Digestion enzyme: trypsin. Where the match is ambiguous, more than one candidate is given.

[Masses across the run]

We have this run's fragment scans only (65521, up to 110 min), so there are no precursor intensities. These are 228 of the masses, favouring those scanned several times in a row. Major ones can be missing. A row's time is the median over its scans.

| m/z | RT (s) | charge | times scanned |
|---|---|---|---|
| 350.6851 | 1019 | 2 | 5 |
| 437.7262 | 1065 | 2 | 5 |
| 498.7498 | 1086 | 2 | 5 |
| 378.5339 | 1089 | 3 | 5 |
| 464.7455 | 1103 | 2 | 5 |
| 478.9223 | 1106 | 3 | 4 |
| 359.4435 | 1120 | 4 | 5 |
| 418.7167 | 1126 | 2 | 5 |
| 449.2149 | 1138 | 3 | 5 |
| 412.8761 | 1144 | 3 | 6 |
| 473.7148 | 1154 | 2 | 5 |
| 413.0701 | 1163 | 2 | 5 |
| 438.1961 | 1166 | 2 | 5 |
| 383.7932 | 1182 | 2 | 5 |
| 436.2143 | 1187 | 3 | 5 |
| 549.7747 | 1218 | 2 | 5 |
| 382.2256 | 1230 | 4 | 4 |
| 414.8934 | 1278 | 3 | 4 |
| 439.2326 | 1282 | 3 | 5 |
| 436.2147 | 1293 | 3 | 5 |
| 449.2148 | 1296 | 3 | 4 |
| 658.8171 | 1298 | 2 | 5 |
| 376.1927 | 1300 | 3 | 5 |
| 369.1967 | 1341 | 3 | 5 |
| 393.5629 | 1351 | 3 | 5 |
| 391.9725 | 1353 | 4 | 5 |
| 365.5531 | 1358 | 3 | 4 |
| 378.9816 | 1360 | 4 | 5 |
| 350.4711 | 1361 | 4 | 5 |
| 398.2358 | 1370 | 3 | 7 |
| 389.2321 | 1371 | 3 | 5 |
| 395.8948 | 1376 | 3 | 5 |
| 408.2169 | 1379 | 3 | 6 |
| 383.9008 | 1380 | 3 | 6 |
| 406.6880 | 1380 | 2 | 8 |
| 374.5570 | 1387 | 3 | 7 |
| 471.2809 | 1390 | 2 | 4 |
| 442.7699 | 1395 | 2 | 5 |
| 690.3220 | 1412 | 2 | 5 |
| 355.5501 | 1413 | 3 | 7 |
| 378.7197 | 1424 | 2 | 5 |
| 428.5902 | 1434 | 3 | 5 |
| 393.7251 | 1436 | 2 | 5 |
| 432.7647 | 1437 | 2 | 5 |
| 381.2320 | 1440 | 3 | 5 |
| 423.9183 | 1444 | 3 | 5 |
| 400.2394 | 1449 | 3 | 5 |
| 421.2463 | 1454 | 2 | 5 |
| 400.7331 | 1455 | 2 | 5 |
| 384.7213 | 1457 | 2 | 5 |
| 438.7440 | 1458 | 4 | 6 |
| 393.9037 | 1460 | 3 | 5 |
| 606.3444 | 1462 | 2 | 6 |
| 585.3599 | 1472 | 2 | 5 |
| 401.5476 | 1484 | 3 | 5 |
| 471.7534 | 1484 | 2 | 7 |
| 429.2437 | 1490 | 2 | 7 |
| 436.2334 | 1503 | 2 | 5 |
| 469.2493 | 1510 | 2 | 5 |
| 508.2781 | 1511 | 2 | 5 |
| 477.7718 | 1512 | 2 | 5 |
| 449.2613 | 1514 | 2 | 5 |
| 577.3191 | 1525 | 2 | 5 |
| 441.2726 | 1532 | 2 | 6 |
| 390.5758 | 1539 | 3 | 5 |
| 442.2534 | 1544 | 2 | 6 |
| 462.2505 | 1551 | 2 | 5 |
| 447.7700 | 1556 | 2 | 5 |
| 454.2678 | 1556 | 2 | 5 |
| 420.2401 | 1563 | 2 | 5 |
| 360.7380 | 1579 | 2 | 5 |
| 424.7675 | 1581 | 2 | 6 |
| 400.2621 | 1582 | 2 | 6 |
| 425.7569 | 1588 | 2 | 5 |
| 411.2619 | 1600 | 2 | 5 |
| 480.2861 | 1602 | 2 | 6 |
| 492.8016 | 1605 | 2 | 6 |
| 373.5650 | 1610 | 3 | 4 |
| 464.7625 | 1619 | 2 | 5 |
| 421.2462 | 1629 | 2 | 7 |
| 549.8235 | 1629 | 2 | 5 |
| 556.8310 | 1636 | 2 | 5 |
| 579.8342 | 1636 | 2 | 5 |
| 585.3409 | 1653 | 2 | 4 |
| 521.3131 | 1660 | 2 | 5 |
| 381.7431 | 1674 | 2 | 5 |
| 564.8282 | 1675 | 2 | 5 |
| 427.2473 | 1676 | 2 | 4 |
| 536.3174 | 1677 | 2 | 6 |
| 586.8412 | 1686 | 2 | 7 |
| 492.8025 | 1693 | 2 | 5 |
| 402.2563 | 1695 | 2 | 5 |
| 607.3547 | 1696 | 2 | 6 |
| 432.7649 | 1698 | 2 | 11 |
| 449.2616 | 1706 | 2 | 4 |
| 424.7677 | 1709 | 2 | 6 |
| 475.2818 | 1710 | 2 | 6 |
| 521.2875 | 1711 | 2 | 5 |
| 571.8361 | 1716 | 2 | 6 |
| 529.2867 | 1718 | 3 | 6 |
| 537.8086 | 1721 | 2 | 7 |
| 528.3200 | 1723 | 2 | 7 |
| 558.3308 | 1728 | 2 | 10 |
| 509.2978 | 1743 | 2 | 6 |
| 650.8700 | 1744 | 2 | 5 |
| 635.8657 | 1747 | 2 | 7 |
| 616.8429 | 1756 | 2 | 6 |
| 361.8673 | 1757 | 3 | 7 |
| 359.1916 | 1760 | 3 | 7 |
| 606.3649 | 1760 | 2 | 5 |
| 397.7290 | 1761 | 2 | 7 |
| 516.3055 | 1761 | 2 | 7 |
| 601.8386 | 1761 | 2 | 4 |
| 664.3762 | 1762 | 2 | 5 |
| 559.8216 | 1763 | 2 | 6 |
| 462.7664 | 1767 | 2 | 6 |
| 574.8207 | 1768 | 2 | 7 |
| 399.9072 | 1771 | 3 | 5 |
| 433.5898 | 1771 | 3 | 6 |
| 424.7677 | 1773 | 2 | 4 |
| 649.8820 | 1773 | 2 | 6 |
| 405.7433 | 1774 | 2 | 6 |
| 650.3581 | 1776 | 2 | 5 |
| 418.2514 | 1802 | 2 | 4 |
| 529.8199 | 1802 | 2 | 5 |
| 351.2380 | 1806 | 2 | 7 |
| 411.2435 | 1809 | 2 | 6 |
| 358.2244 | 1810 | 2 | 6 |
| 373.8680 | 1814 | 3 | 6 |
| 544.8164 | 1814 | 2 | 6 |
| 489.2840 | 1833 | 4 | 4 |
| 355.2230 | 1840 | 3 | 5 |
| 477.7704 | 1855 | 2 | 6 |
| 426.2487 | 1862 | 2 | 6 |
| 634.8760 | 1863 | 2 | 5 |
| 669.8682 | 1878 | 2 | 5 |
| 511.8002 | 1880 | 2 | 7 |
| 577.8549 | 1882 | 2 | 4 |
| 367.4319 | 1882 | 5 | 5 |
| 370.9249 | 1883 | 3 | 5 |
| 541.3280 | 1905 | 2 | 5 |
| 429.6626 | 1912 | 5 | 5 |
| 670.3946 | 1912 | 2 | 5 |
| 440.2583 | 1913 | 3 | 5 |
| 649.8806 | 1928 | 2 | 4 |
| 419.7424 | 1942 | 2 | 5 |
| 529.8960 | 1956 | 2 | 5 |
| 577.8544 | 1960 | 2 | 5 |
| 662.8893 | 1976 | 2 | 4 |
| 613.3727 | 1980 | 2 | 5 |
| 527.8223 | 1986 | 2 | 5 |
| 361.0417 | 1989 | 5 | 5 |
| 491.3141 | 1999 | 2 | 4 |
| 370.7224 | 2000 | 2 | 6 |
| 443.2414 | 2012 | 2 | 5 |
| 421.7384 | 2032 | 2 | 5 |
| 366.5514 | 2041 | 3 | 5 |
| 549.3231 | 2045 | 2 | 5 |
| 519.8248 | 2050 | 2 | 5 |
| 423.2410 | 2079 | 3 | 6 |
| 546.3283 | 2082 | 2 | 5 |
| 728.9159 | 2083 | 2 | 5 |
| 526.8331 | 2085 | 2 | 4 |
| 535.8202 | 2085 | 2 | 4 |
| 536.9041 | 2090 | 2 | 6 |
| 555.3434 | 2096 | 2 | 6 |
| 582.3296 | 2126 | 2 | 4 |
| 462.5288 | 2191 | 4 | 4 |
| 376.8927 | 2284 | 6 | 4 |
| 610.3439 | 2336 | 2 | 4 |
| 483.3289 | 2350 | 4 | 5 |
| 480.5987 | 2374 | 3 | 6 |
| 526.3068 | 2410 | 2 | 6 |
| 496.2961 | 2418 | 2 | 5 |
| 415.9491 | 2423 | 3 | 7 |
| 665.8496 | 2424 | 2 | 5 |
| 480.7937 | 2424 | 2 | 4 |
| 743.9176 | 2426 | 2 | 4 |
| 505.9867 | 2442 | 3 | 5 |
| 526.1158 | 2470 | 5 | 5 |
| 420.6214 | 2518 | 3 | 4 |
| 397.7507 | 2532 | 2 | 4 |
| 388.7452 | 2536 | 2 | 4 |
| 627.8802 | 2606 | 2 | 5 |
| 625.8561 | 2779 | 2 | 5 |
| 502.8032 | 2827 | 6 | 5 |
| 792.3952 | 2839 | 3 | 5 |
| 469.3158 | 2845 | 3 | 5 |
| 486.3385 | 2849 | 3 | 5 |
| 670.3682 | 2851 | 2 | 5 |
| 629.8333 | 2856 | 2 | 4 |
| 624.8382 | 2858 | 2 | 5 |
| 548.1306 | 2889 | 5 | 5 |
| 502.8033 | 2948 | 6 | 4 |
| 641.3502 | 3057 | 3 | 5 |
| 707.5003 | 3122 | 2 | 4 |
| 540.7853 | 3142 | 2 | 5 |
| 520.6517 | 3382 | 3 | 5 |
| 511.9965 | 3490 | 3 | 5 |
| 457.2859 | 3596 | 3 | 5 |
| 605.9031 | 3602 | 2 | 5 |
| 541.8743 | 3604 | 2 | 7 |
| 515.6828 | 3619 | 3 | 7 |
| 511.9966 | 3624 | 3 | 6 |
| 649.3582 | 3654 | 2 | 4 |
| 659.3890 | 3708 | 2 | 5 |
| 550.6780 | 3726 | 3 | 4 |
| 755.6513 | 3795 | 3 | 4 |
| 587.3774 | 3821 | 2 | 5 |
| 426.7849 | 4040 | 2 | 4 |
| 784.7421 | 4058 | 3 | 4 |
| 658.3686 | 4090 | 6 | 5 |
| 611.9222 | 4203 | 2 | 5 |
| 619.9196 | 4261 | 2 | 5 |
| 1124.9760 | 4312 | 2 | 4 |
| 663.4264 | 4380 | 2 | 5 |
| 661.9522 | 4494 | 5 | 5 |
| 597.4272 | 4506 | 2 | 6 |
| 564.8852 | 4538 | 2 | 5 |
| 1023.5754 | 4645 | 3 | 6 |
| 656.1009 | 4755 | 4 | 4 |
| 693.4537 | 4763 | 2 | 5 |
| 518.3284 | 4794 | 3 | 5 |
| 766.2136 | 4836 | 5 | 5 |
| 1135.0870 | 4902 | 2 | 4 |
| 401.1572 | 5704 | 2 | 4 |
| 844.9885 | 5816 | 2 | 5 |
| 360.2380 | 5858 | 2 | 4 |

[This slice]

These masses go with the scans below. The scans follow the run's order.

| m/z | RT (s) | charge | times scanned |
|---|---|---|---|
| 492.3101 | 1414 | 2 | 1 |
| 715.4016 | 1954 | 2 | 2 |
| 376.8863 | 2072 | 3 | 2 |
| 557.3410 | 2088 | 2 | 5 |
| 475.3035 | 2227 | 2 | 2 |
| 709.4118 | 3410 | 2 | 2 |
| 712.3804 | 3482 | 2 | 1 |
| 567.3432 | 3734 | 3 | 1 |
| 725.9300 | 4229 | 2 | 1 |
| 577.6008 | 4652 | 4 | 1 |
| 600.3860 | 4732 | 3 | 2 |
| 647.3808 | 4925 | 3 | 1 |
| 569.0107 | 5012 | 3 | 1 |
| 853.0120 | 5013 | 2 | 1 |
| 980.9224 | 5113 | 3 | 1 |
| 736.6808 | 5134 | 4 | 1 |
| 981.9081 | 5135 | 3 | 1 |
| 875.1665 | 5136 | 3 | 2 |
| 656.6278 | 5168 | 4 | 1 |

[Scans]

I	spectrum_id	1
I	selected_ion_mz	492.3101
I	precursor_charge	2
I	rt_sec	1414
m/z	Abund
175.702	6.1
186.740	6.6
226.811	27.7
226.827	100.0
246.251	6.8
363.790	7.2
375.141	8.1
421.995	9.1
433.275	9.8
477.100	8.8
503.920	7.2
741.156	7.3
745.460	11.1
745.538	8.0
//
Fragment annotation: none
Potential peptides: none found

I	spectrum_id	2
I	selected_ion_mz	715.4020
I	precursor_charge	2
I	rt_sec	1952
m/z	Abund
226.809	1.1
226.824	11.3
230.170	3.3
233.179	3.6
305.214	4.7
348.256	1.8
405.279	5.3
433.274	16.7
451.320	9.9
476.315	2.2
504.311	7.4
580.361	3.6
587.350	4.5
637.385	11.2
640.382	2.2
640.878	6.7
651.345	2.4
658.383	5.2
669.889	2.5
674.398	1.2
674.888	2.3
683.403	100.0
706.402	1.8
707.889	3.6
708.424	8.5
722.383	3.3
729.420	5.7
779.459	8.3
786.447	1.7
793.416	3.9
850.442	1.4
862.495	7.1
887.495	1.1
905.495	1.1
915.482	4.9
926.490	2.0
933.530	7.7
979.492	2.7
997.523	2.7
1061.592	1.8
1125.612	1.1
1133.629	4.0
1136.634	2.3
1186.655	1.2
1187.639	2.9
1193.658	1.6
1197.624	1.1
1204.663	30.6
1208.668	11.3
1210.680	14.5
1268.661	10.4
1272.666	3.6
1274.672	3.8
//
Fragment annotation: [(451.320, "y1 +K[+304.2071]"), (580.361, "y2 +E"), (637.385, "y3 +G"), (708.424, "y4 +A"), (779.459, "y5 +A"), (926.490, "y6 +M[+15.9949]"), (997.523, "y7 +A"), (433.274, "b1 +[+304.2071]-Q"), (504.311, "b2 +A"), (651.345, "b3 +M[+15.9949]"), (722.383, "b4 +A"), (793.416, "b5 +A"), (850.442, "b6 +G"), (979.492, "b7 +E"), (862.495, "y6-CH4SO"), (933.530, "y7-CH4SO"), (587.350, "b3-CH4SO"), (658.383, "b4-CH4SO"), (729.420, "b5-CH4SO"), (786.447, "b6-CH4SO"), (915.482, "b7-CH4SO"), (405.279, "a1"), (476.315, "a2"), (683.403, "parent-CH4SO++"), (706.402, "parent-H2O++"), (305.214, "intact tag")]
Potential peptides:
* [+304.2071]-QAM[+15.9949]AAGEK[+304.2071] (very high, 98%)

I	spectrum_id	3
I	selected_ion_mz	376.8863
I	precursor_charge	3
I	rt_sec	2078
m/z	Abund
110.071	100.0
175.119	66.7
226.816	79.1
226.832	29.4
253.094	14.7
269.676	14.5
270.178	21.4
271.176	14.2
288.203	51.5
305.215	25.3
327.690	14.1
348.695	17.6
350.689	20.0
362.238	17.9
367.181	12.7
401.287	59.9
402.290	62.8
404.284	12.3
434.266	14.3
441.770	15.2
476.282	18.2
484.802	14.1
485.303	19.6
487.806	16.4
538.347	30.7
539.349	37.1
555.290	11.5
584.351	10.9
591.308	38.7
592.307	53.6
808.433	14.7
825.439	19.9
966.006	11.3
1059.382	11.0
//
Fragment annotation: [(175.119, "y1 +R"), (288.203, "y2 +L"), (401.287, "y3 +L"), (538.347, "y4 +H"), (269.676, "y4++"), (362.238, "b1 +[+304.2071]-G"), (476.282, "b2 +N"), (591.308, "b3 +D"), (271.176, "y2-NH3"), (253.094, "int. DH"), (110.071, "immonium H"), (305.215, "intact tag")]
Potential peptides:
* [+304.2071]-GNDHLLR (very high, 99%)

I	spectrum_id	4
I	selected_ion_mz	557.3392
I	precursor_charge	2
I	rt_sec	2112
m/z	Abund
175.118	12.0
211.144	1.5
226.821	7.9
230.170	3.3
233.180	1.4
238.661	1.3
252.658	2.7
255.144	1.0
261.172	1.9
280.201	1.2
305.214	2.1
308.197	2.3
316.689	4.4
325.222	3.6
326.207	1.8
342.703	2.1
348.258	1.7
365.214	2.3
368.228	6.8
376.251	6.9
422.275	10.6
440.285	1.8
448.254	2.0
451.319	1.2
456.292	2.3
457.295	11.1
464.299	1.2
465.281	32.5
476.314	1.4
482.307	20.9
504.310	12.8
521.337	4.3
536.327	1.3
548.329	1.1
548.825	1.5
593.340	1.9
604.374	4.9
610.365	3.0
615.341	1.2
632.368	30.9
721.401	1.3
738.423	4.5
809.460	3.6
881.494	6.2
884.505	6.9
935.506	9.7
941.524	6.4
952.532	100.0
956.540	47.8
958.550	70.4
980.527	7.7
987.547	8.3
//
Fragment annotation: [(175.118, "y1 +R"), (482.307, "y4 +PPI"), (610.365, "y5 +Q"), (738.423, "y6 +Q"), (376.251, "b1 +[+304.2071]-A"), (504.310, "b2 +Q"), (632.368, "b3 +Q"), (368.228, "y3-NH3"), (464.299, "y4-H2O"), (465.281, "y4-NH3"), (593.340, "y5-NH3"), (721.401, "y6-NH3"), (615.341, "b3-NH3"), (348.258, "a1"), (476.314, "a2"), (604.374, "a3"), (548.329, "parent-H2O++"), (548.825, "parent-NH3++"), (308.197, "int. PPI"), (305.214, "intact tag")]
Potential peptides:
* [+304.2071]-AQQPPIR (high, 95%)

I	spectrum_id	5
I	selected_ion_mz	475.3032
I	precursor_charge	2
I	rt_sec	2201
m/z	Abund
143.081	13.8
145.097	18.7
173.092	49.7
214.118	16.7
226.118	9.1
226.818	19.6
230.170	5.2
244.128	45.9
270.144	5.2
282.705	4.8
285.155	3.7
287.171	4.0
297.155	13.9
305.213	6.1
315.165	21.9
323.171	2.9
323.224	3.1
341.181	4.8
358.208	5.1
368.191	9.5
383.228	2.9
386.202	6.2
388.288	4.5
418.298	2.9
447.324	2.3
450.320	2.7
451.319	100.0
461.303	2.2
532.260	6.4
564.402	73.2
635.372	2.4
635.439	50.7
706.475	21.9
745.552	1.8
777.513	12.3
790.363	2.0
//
Fragment annotation: [(451.319, "y1 +K[+304.2071]"), (564.402, "y2 +L"), (635.439, "y3 +A"), (706.475, "y4 +A"), (777.513, "y5 +A"), (173.092, "b2 +TA"), (244.128, "b3 +A"), (315.165, "b4 +A"), (386.202, "b5 +A"), (226.118, "b3-H2O"), (297.155, "b4-H2O"), (368.191, "b5-H2O"), (145.097, "a2"), (287.171, "a4"), (358.208, "a5"), (143.081, "int. AA"), (214.118, "int. AAA"), (285.155, "int. AAAA"), (305.213, "intact tag")]
Potential peptides:
* TAAAALK[+304.2071] (very high, 98%)

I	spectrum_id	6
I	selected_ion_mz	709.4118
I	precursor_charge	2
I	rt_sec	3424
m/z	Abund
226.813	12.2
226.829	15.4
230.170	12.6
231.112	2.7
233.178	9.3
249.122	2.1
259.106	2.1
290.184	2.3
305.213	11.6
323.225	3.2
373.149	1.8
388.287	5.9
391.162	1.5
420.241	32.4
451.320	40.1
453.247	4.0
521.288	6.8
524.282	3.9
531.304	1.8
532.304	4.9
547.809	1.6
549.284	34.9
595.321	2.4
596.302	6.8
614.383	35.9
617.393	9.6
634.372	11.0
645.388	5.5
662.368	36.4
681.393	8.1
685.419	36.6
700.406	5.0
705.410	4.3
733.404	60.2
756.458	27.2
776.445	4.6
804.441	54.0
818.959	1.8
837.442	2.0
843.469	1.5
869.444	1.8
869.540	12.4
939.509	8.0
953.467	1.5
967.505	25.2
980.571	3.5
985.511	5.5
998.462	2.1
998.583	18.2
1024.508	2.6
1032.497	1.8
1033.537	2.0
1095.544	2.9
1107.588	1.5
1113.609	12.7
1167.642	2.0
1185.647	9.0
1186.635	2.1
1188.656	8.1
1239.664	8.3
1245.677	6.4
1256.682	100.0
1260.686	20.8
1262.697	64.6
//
Fragment annotation: [(451.320, "y1 +K[+304.2071]"), (614.383, "y2 +Y"), (685.419, "y3 +A"), (756.458, "y4 +A"), (869.540, "y5 +L"), (998.583, "y6 +E"), (420.241, "b1 +[+304.2071]-D"), (549.284, "b2 +E"), (662.368, "b3 +L"), (733.404, "b4 +A"), (804.441, "b5 +A"), (967.505, "b6 +Y"), (980.571, "y6-H2O"), (521.288, "a2"), (634.372, "a3"), (705.410, "a4"), (776.445, "a5"), (939.509, "a6"), (700.406, "parent-H2O++"), (305.213, "intact tag")]
Potential peptides:
* [+304.2071]-DELAAYK[+304.2071] (high, 95%)

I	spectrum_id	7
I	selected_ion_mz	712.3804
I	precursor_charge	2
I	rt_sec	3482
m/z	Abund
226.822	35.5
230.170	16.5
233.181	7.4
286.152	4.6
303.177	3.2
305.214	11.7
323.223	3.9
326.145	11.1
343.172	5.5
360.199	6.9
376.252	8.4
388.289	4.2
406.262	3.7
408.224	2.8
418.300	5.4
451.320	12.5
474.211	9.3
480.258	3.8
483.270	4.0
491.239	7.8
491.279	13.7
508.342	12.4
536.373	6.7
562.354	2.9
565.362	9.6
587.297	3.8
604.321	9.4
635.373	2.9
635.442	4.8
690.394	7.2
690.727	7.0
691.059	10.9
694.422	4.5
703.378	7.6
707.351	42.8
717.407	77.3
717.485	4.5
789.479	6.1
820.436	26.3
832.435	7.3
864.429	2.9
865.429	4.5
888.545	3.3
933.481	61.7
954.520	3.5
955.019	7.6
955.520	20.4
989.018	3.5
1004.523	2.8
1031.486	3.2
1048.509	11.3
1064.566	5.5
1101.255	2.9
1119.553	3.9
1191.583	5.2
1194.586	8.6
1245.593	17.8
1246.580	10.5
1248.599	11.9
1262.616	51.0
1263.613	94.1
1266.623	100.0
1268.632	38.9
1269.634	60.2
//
Fragment annotation: [(303.177, "y2 +QR"), (360.199, "y3 +G"), (491.239, "y4 +M"), (604.321, "y5 +L"), (717.407, "y6 +I"), (832.435, "y7 +D"), (933.481, "y8 +T"), (1048.509, "y9 +D"), (376.252, "b1 +[+304.2071]-A"), (491.279, "b2 +D"), (707.351, "b4 +TD"), (820.436, "b5 +I"), (1064.566, "b7 +LM"), (286.152, "y2-NH3"), (343.172, "y3-NH3"), (474.211, "y4-NH3"), (587.297, "y5-NH3"), (1031.486, "y9-NH3"), (703.378, "parent-H2O++"), (305.214, "intact tag")]
Potential peptides:
* [+304.2071]-ADTDILMGQR (very high, 99%)

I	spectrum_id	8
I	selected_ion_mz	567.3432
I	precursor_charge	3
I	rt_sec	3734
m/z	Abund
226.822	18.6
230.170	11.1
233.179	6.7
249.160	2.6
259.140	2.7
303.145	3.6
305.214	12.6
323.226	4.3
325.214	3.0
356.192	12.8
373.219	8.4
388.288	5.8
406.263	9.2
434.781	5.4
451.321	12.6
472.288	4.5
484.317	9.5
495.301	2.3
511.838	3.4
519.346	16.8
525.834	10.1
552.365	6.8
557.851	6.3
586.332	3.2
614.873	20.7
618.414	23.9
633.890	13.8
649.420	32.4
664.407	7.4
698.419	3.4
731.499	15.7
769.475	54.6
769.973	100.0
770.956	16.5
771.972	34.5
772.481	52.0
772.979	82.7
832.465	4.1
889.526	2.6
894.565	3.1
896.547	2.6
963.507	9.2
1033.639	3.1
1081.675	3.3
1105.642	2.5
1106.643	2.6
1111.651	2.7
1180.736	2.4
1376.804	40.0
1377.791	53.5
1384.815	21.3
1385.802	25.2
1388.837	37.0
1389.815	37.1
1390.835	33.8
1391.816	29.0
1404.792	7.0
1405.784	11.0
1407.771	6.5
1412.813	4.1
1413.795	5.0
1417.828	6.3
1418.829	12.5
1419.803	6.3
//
Fragment annotation: [(373.219, "y3 +PTR"), (472.288, "y4 +V"), (586.332, "y5 +N"), (832.465, "y7 +VF"), (963.507, "y8 +M"), (434.781, "b2++ +[+304.2071]-K[+304.2071]M"), (484.317, "b3++ +V"), (557.851, "b4++ +F"), (614.873, "b5++ +N"), (664.407, "b6++ +V"), (259.140, "y2-NH3"), (356.192, "y3-NH3"), (305.214, "intact tag")]
Potential peptides:
* [+304.2071]-K[+304.2071]MVFNVPTR (high, 90%)
Further peaks fit a co-eluting peptide: [+304.2071]-TLVLYRPTK[+304.2071] (3+), giving y1 451.321, b2 519.346, y2 552.365, b3 618.414, y3 649.420, b4 731.499, b5 894.565, y6 1081.675, y7 1180.736

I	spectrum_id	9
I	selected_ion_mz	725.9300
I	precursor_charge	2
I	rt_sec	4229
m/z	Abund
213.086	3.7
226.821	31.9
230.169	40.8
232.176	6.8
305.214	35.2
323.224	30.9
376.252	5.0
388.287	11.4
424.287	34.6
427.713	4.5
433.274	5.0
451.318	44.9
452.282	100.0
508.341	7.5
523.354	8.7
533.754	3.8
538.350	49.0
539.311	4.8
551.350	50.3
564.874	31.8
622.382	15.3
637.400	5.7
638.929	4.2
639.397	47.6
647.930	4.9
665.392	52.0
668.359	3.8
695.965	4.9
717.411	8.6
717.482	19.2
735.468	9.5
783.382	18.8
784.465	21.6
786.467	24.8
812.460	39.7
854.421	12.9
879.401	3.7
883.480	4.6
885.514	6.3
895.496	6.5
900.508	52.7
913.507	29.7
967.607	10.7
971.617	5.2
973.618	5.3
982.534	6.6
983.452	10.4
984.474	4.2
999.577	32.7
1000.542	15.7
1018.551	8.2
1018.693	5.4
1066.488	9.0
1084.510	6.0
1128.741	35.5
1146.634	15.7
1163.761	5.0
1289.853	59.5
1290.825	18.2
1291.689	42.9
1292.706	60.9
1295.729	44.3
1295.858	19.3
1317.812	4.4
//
Fragment annotation: [(451.318, "y1 +K[+304.2071]"), (538.350, "y2 +S"), (639.397, "y3 +T"), (786.467, "y4 +F"), (900.508, "y5 +N"), (999.577, "y6 +V"), (452.282, "b1 +[+304.2071]-F"), (551.350, "b2 +V"), (665.392, "b3 +N"), (812.460, "b4 +F"), (913.507, "b5 +T"), (1000.542, "b6 +S"), (883.480, "y5-NH3"), (895.496, "b5-H2O"), (982.534, "b6-H2O"), (424.287, "a1"), (523.354, "a2"), (637.400, "a3"), (784.465, "a4"), (885.514, "a5"), (717.411, "parent-NH3++"), (305.214, "intact tag")]
Potential peptides:
* [+304.2071]-FVNFTSK[+304.2071] (very high, 99%)
Further peaks fit a co-eluting peptide: [+304.2071]-AYEDAETVTGVINGK[+304.2071] (3+), giving y2 508.341, b2 539.311, y3 622.382, b3 668.359, y4 735.468, b4 783.382, b5 854.421, b7 1084.510

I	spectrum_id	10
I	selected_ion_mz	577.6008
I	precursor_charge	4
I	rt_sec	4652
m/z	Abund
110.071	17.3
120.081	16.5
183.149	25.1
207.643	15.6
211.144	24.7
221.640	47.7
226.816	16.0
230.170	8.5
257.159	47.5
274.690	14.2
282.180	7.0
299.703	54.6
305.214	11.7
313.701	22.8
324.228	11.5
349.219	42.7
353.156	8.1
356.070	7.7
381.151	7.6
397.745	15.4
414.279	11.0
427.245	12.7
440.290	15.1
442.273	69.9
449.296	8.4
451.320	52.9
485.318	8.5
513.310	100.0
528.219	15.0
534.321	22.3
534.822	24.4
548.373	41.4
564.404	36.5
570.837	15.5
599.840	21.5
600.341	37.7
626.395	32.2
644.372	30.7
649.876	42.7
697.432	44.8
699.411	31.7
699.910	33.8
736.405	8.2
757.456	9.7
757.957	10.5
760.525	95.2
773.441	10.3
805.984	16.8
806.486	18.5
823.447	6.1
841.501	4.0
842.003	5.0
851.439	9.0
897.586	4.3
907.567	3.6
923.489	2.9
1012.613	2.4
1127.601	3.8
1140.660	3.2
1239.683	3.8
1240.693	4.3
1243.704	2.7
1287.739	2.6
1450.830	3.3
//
Fragment annotation: [(451.320, "y1 +K[+304.2071]"), (564.404, "y2 +L"), (760.525, "y4 +PV"), (897.586, "y5 +H"), (449.296, "y5++"), (1012.613, "y6 +D"), (1140.660, "y8 +GA"), (570.837, "y8++"), (1287.739, "y9 +F"), (644.372, "y9++"), (757.456, "y11++ +LL"), (805.984, "y12++ +P"), (841.501, "y13++ +A"), (442.273, "b1 +[+304.2071]-H"), (221.640, "b1++"), (513.310, "b2 +A"), (257.159, "b2++"), (626.395, "b3 +I"), (313.701, "b3++"), (697.432, "b4 +A"), (349.219, "b4++"), (397.745, "b5++ +P"), (907.567, "b6 +L"), (414.279, "a1"), (485.318, "a2"), (183.149, "int. PL-CO"), (211.144, "int. PL"), (282.180, "int. IAP"), (324.228, "int. PLL"), (381.151, "int. GADH"), (110.071, "immonium H"), (120.081, "immonium F"), (305.214, "intact tag"), (757.957, "y11++ iso1"), (806.486, "y12++ iso1"), (842.003, "y13++ iso1")]
Potential peptides:
* [+304.2071]-HAIAPLLFGADHPVLK[+304.2071] (very high, 99%)

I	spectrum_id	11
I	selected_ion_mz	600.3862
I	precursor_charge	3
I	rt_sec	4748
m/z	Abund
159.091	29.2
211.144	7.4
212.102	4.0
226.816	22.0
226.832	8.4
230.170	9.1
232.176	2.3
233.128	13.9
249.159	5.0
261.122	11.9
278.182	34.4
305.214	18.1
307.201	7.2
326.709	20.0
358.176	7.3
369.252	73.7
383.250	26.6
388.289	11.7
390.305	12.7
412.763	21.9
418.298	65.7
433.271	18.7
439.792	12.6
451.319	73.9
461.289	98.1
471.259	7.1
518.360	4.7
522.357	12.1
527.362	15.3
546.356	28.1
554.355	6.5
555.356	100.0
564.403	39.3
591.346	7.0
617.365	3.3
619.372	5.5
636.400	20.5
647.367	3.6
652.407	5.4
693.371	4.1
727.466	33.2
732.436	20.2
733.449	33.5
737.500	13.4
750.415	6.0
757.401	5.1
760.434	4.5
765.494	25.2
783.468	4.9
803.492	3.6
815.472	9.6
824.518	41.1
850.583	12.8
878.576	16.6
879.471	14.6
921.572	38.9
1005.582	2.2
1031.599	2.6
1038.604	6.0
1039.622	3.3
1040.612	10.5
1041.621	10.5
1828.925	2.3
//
Fragment annotation: [(451.319, "y1 +K[+304.2071]"), (564.403, "y2 +I"), (727.466, "y3 +Y"), (824.518, "y4 +P"), (412.763, "y4++"), (921.572, "y5 +P"), (461.289, "y5++"), (418.298, "b1 +[+304.2071]-L"), (555.356, "b2 +H"), (278.182, "b2++"), (652.407, "b3 +P"), (326.709, "b3++"), (765.494, "b4 +L"), (383.250, "b4++"), (878.576, "b5 +L"), (439.792, "b5++"), (390.305, "a1"), (527.362, "a2"), (737.500, "a4"), (850.583, "a5"), (211.144, "int. PL"), (233.128, "int. PY-CO"), (261.122, "int. PY"), (358.176, "int. PPY"), (471.259, "int. LPPY"), (305.214, "intact tag")]
Potential peptides:
* [+304.2071]-LHPLLPPYIK[+304.2071] (very high, 99%)

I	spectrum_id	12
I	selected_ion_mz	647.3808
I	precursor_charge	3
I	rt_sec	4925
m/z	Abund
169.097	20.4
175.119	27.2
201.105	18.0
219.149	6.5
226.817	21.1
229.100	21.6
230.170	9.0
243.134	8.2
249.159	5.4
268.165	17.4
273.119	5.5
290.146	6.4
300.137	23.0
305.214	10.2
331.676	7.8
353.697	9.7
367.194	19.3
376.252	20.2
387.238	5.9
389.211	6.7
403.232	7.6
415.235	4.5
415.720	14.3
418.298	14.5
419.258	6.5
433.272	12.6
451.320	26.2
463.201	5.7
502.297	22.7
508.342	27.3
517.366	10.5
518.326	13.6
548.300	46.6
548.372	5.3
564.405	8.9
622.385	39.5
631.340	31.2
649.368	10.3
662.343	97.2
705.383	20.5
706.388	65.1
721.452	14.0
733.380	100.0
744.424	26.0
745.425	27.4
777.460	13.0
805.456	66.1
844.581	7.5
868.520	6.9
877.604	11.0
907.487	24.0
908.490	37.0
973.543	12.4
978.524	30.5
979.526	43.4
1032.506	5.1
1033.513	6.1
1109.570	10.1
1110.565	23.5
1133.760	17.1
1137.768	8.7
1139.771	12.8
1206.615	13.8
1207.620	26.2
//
Fragment annotation: [(451.320, "y1 +K[+304.2071]"), (508.342, "y2 +G"), (622.385, "y3 +N"), (721.452, "y4 +V"), (868.520, "y5 +F"), (419.258, "b1 +[+304.2071]-N"), (518.326, "b2 +V"), (649.368, "b3 +M"), (706.388, "b4 +G"), (805.456, "b5 +V"), (973.543, "b7 +PA"), (777.460, "a5"), (268.165, "int. VPA"), (415.235, "int. PAVF"), (305.214, "intact tag")]
Potential peptides:
* [+304.2071]-NVMGVPAVFVNGK[+304.2071] (very high, 99%)

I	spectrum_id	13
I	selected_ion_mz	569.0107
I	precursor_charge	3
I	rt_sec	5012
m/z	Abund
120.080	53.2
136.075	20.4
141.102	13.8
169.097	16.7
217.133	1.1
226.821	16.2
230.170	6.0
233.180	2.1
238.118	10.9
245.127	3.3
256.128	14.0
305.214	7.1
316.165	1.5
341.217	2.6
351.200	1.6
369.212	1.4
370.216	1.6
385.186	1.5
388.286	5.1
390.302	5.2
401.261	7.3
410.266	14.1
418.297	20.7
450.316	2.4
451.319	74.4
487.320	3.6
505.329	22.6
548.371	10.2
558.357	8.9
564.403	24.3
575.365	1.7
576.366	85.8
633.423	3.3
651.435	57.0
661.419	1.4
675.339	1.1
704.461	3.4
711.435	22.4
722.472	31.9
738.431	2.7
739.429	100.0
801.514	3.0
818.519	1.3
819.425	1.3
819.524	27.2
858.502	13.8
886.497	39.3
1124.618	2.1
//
Fragment annotation: [(451.319, "y1 +K[+304.2071]"), (564.403, "y2 +L"), (651.435, "y3 +S"), (722.472, "y4 +A"), (819.524, "y5 +P"), (410.266, "y5++"), (418.297, "b1 +[+304.2071]-L"), (505.329, "b2 +S"), (576.366, "b3 +A"), (739.429, "b4 +Y"), (886.497, "b5 +F"), (633.423, "y3-H2O"), (704.461, "y4-H2O"), (801.514, "y5-H2O"), (401.261, "y5-H2O++"), (487.320, "b2-H2O"), (558.357, "b3-H2O"), (390.302, "a1"), (548.371, "a3"), (711.435, "a4"), (858.502, "a5"), (141.102, "int. PA-CO"), (169.097, "int. PA"), (217.133, "int. FP-CO"), (238.118, "int. PAS-H2O"), (245.127, "int. FP"), (256.128, "int. PAS"), (316.165, "int. FPA"), (369.212, "int. PASL"), (120.080, "immonium F"), (136.075, "immonium Y"), (305.214, "intact tag")]
Potential peptides:
* [+304.2071]-LSAYFPASLK[+304.2071] (very high, 99%)

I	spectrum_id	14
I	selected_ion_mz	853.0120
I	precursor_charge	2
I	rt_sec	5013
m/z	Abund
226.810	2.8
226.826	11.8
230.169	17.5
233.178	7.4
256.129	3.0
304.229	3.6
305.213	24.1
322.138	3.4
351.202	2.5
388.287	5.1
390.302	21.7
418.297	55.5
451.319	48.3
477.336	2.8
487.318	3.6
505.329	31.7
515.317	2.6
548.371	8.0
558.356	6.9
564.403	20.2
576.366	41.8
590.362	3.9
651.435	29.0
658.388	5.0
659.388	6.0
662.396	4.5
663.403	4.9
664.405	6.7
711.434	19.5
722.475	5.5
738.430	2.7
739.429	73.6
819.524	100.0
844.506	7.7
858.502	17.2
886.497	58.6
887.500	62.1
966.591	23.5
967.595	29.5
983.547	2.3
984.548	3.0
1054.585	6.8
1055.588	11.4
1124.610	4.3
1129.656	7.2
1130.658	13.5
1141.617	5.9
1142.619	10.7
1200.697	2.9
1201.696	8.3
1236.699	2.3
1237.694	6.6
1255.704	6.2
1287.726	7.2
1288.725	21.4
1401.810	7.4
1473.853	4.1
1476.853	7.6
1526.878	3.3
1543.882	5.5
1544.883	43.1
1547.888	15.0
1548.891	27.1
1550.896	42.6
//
Same neutral mass as scan 13, in a different charge state and at about the same time. Shared peaks include scan 13's b3, b4, b5, y1, y2, y3, y4 and y5.
Fragment annotation: [(451.319, "y1 +K[+304.2071]"), (564.403, "y2 +L"), (651.435, "y3 +S"), (722.475, "y4 +A"), (819.524, "y5 +P"), (966.591, "y6 +F"), (1129.656, "y7 +Y"), (1200.697, "y8 +A"), (1287.726, "y9 +S"), (418.297, "b1 +[+304.2071]-L"), (505.329, "b2 +S"), (576.366, "b3 +A"), (739.429, "b4 +Y"), (886.497, "b5 +F"), (983.547, "b6 +P"), (1054.585, "b7 +A"), (1141.617, "b8 +S"), (487.318, "b2-H2O"), (558.356, "b3-H2O"), (1236.699, "b9-H2O"), (390.302, "a1"), (477.336, "a2"), (548.371, "a3"), (711.434, "a4"), (858.502, "a5"), (256.129, "int. PAS"), (322.138, "int. SAY"), (305.213, "intact tag"), (887.500, "b5 iso1")]
Potential peptides:
* [+304.2071]-LSAYFPASLK[+304.2071] (very high, 99%)

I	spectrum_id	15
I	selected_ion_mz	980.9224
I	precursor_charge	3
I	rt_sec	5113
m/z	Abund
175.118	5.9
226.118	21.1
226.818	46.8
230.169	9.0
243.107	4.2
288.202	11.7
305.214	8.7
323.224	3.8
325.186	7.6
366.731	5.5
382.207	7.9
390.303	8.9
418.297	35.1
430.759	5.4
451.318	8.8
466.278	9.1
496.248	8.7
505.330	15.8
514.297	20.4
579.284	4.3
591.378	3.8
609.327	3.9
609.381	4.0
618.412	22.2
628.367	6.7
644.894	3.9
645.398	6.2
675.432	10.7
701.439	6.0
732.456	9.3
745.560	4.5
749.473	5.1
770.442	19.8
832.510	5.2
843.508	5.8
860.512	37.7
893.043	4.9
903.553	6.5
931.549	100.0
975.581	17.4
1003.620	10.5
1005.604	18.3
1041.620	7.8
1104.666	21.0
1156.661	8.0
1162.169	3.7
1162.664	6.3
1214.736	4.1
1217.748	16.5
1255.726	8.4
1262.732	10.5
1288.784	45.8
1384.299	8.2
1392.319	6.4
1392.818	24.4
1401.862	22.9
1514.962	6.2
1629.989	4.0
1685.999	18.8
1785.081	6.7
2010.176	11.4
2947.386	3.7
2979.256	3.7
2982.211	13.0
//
Fragment annotation: [(175.118, "y1 +R"), (288.202, "y2 +L"), (514.297, "y4 +PE"), (1003.620, "y6 +GK[+304.2071]"), (1104.666, "y7 +T"), (1217.748, "y8 +L"), (609.381, "y8++"), (1288.784, "y9 +A"), (644.894, "y9++"), (1401.862, "y10 +I"), (701.439, "y10++"), (1514.962, "y11 +L"), (1685.999, "y13 +GN"), (843.508, "y13++"), (1785.081, "y14 +V"), (893.043, "y14++"), (2010.176, "y16 +PQ"), (1005.604, "y16++"), (1162.169, "y20++"), (418.297, "b1 +[+304.2071]-I"), (505.330, "b2 +S"), (618.412, "b3 +I"), (675.432, "b4 +G"), (732.456, "b5 +G"), (860.512, "b6 +Q"), (931.549, "b7 +A"), (1156.661, "b9 +PQ"), (1255.726, "b10 +V"), (749.473, "y11-NH3++"), (390.303, "a1"), (903.553, "a7"), (226.118, "int. PQ"), (243.107, "int. GGQ"), (325.186, "int. PQV"), (382.207, "int. PQVG"), (496.248, "int. PQVGN"), (591.378, "int. TGK[+304.2071]"), (305.214, "intact tag"), (645.398, "y9++ iso1"), (1162.664, "y20++ iso1")]
Potential peptides:
* [+304.2071]-ISIGGQAPQVGNLIALTGK[+304.2071]PELR (very high, 99%)

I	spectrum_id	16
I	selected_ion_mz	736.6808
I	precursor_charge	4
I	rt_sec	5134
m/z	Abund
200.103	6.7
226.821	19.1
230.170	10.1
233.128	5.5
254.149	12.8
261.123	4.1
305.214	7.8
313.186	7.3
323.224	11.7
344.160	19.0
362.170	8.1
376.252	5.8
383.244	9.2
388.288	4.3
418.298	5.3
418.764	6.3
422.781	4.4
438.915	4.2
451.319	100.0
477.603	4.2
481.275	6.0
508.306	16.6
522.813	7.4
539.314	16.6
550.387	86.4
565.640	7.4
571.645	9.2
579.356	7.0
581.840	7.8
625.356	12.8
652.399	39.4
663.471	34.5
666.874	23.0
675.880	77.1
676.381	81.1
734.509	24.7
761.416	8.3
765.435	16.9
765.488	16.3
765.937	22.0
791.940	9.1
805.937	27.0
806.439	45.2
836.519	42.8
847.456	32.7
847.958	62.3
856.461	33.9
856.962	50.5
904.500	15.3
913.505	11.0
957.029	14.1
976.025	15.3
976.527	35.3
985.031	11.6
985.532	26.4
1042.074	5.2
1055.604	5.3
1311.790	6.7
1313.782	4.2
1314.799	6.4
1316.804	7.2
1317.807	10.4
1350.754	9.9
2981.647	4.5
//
Fragment annotation: [(451.319, "y1 +K[+304.2071]"), (550.387, "y2 +V"), (663.471, "y3 +L"), (734.509, "y4 +A"), (508.306, "b3++ +[+304.2071]-K[+304.2071]YD"), (581.840, "b4++ +F"), (625.356, "b5++ +S"), (1350.754, "b6 +T"), (675.880, "b6++"), (805.937, "b8++ +PY"), (856.461, "b9++ +T"), (985.031, "b12++ +ISG"), (1316.804, "y10-NH3"), (666.874, "b6-H2O++"), (847.456, "b9-H2O++"), (976.025, "b12-H2O++"), (200.103, "int. QA"), (233.128, "int. PY-CO"), (261.123, "int. PY"), (313.186, "int. IQA"), (344.160, "int. TPY-H2O"), (362.170, "int. TPY"), (305.214, "intact tag"), (676.381, "b6++ iso1"), (806.439, "b8++ iso1"), (847.958, "b9-H2O++ iso1"), (856.962, "b9++ iso1"), (976.527, "b12-H2O++ iso1"), (985.532, "b12++ iso1"), (1317.807, "y10-NH3 iso1")]
Potential peptides:
* [+304.2071]-K[+304.2071]YDFSTPYTISGIQALVK[+304.2071] (very high, 99%)

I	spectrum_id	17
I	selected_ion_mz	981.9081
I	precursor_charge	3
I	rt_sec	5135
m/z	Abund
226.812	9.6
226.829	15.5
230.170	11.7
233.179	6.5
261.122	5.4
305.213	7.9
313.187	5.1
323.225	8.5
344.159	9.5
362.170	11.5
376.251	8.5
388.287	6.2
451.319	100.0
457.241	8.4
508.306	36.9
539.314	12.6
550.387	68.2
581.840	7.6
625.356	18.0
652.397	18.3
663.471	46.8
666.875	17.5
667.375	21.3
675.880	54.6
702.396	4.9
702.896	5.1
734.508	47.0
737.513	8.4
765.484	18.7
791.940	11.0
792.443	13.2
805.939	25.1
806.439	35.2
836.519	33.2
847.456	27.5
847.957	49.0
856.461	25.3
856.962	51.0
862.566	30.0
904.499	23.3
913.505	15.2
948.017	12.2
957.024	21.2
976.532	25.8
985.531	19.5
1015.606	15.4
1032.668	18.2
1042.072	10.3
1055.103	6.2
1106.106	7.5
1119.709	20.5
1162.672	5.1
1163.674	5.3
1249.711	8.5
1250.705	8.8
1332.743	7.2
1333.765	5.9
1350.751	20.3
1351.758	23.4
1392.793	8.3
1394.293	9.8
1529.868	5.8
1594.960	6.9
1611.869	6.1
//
The same neutral mass as scan 16, in a different charge state and at about the same time. The peaks in common include scan 16's b6, b6++, b8++, b9++, y1, y2, y3 and y4.
Fragment annotation: [(451.319, "y1 +K[+304.2071]"), (550.387, "y2 +V"), (663.471, "y3 +L"), (734.508, "y4 +A"), (862.566, "y5 +Q"), (1032.668, "y7 +GI"), (1119.709, "y8 +S"), (737.513, "b1 +[+304.2071]-K[+304.2071]"), (1015.606, "b3 +YD"), (508.306, "b3++"), (1162.672, "b4 +F"), (581.840, "b4++"), (1249.711, "b5 +S"), (625.356, "b5++"), (1350.751, "b6 +T"), (675.880, "b6++"), (805.939, "b8++ +PY"), (856.461, "b9++ +T"), (1332.743, "b6-H2O"), (666.875, "b6-H2O++"), (847.456, "b9-H2O++"), (261.122, "int. PY"), (313.187, "int. IQA"), (344.159, "int. TPY-H2O"), (362.170, "int. TPY"), (305.213, "intact tag"), (667.375, "b6-H2O++ iso1"), (806.439, "b8++ iso1"), (847.957, "b9-H2O++ iso1"), (856.962, "b9++ iso1"), (1163.674, "b4 iso1"), (1250.705, "b5 iso1"), (1351.758, "b6 iso1")]
Potential peptides:
* [+304.2071]-K[+304.2071]YDFSTPYTISGIQALVK[+304.2071] (very high, 99%)

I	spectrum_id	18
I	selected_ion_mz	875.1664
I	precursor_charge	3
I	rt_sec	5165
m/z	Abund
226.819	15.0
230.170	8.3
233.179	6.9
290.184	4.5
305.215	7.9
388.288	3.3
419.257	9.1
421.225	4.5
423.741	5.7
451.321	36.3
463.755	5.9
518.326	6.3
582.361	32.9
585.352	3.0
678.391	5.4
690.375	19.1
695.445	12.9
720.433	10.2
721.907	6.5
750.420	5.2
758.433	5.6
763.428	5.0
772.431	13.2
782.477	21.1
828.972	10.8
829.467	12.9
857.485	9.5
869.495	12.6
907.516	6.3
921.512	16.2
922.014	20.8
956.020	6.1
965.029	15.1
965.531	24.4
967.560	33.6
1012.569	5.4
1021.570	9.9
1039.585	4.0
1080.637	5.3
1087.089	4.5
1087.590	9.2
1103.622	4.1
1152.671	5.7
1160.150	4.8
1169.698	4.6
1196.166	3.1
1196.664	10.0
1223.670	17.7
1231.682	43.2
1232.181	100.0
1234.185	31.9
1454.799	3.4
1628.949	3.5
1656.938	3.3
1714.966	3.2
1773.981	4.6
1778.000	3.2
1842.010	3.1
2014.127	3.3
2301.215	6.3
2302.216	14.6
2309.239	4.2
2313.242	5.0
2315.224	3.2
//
Fragment annotation: [(451.321, "y1 +K[+304.2071]"), (582.361, "y2 +M"), (695.445, "y3 +L"), (782.477, "y4 +S"), (967.560, "y6 +GQ"), (1080.637, "y7 +L"), (1454.799, "y10 +WST"), (419.257, "b1 +[+304.2071]-N"), (518.326, "b2 +V"), (690.375, "b4 +GD"), (423.741, "b5++ +R"), (1169.698, "b8 +PLL"), (585.352, "b8++"), (678.391, "b9++ +W"), (721.907, "b10++ +S"), (772.431, "b11++ +T"), (1656.938, "b12 +L"), (828.972, "b12++"), (857.485, "b13++ +G"), (1842.010, "b14 +Q"), (921.512, "b14++"), (965.029, "b15++ +S"), (1021.570, "b16++ +L"), (1087.089, "b17++ +M"), (463.755, "b6-NH3++"), (1039.585, "b7-NH3"), (1152.671, "b8-NH3"), (763.428, "b11-H2O++"), (956.020, "b15-H2O++"), (1012.569, "b16-H2O++"), (1628.949, "a12"), (869.495, "parent-NH3+++"), (305.215, "intact tag"), (829.467, "b12++ iso1"), (922.014, "b14++ iso1"), (965.531, "b15++ iso1"), (1087.590, "b17++ iso1")]
Potential peptides:
* [+304.2071]-NVGDRPLLWSTLGQSLMK[+304.2071] (very high, 99%)

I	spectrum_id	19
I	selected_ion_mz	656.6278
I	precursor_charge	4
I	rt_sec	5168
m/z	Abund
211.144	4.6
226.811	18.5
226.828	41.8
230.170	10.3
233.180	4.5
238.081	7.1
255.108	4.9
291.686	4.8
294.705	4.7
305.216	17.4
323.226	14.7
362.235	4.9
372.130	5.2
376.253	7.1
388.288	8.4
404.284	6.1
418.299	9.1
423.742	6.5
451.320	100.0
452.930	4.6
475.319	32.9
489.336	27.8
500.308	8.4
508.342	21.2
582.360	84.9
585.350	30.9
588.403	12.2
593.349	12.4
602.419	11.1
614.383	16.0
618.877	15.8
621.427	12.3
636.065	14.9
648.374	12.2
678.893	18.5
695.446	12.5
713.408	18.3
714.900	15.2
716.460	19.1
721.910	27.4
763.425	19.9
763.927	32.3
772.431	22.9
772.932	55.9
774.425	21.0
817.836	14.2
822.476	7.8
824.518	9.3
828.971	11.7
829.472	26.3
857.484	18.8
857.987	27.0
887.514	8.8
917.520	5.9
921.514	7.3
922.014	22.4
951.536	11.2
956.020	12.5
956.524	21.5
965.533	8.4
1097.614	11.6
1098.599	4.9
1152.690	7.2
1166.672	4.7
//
The same neutral mass as scan 18, at another charge and at about the same time. Shared peaks include that scan's b10++, b11++, b12++, b13++, b14++, y1, y2 and y3.
Fragment annotation: [(451.320, "y1 +K[+304.2071]"), (582.360, "y2 +M"), (291.686, "y2++"), (695.446, "y3 +L"), (423.742, "b5++"), (585.350, "b8++ +PLL"), (721.910, "b10++ +WS"), (772.431, "b11++ +T"), (828.971, "b12++ +L"), (857.484, "b13++ +G"), (921.514, "b14++ +Q"), (763.425, "b11-H2O++"), (763.927, "b11-NH3++"), (956.020, "b15-H2O++"), (956.524, "b15-NH3++"), (211.144, "int. PL"), (305.216, "intact tag"), (857.987, "b13++ iso1")]
Potential peptides:
* [+304.2071]-NVGDRPLLWSTLGQSLMK[+304.2071] (very high, 98%)

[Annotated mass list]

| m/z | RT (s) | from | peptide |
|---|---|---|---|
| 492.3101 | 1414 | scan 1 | unlabelled |
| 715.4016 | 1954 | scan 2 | [+304.2071]-QAM[+15.9949]AAGEK[+304.2071] |
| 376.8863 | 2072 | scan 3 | [+304.2071]-GNDHLLR |
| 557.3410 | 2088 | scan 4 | [+304.2071]-AQQPPIR |
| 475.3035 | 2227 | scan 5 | TAAAALK[+304.2071] |
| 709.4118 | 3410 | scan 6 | [+304.2071]-DELAAYK[+304.2071] |
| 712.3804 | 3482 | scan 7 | [+304.2071]-ADTDILMGQR |
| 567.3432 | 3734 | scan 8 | [+304.2071]-K[+304.2071]MVFNVPTR |
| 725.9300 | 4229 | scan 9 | [+304.2071]-FVNFTSK[+304.2071] |
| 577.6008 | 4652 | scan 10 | [+304.2071]-HAIAPLLFGADHPVLK[+304.2071] |
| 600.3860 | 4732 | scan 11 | [+304.2071]-LHPLLPPYIK[+304.2071] |
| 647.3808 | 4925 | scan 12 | [+304.2071]-NVMGVPAVFVNGK[+304.2071] |
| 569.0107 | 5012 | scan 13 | [+304.2071]-LSAYFPASLK[+304.2071] |
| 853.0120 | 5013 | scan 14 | [+304.2071]-LSAYFPASLK[+304.2071] |
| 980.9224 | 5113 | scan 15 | [+304.2071]-ISIGGQAPQVGNLIALTGK[+304.2071]PELR |
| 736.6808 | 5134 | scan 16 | [+304.2071]-K[+304.2071]YDFSTPYTISGIQALVK[+304.2071] |
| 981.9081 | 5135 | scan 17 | [+304.2071]-K[+304.2071]YDFSTPYTISGIQALVK[+304.2071] |
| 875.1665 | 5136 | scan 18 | [+304.2071]-NVGDRPLLWSTLGQSLMK[+304.2071] |
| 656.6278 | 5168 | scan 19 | [+304.2071]-NVGDRPLLWSTLGQSLMK[+304.2071] |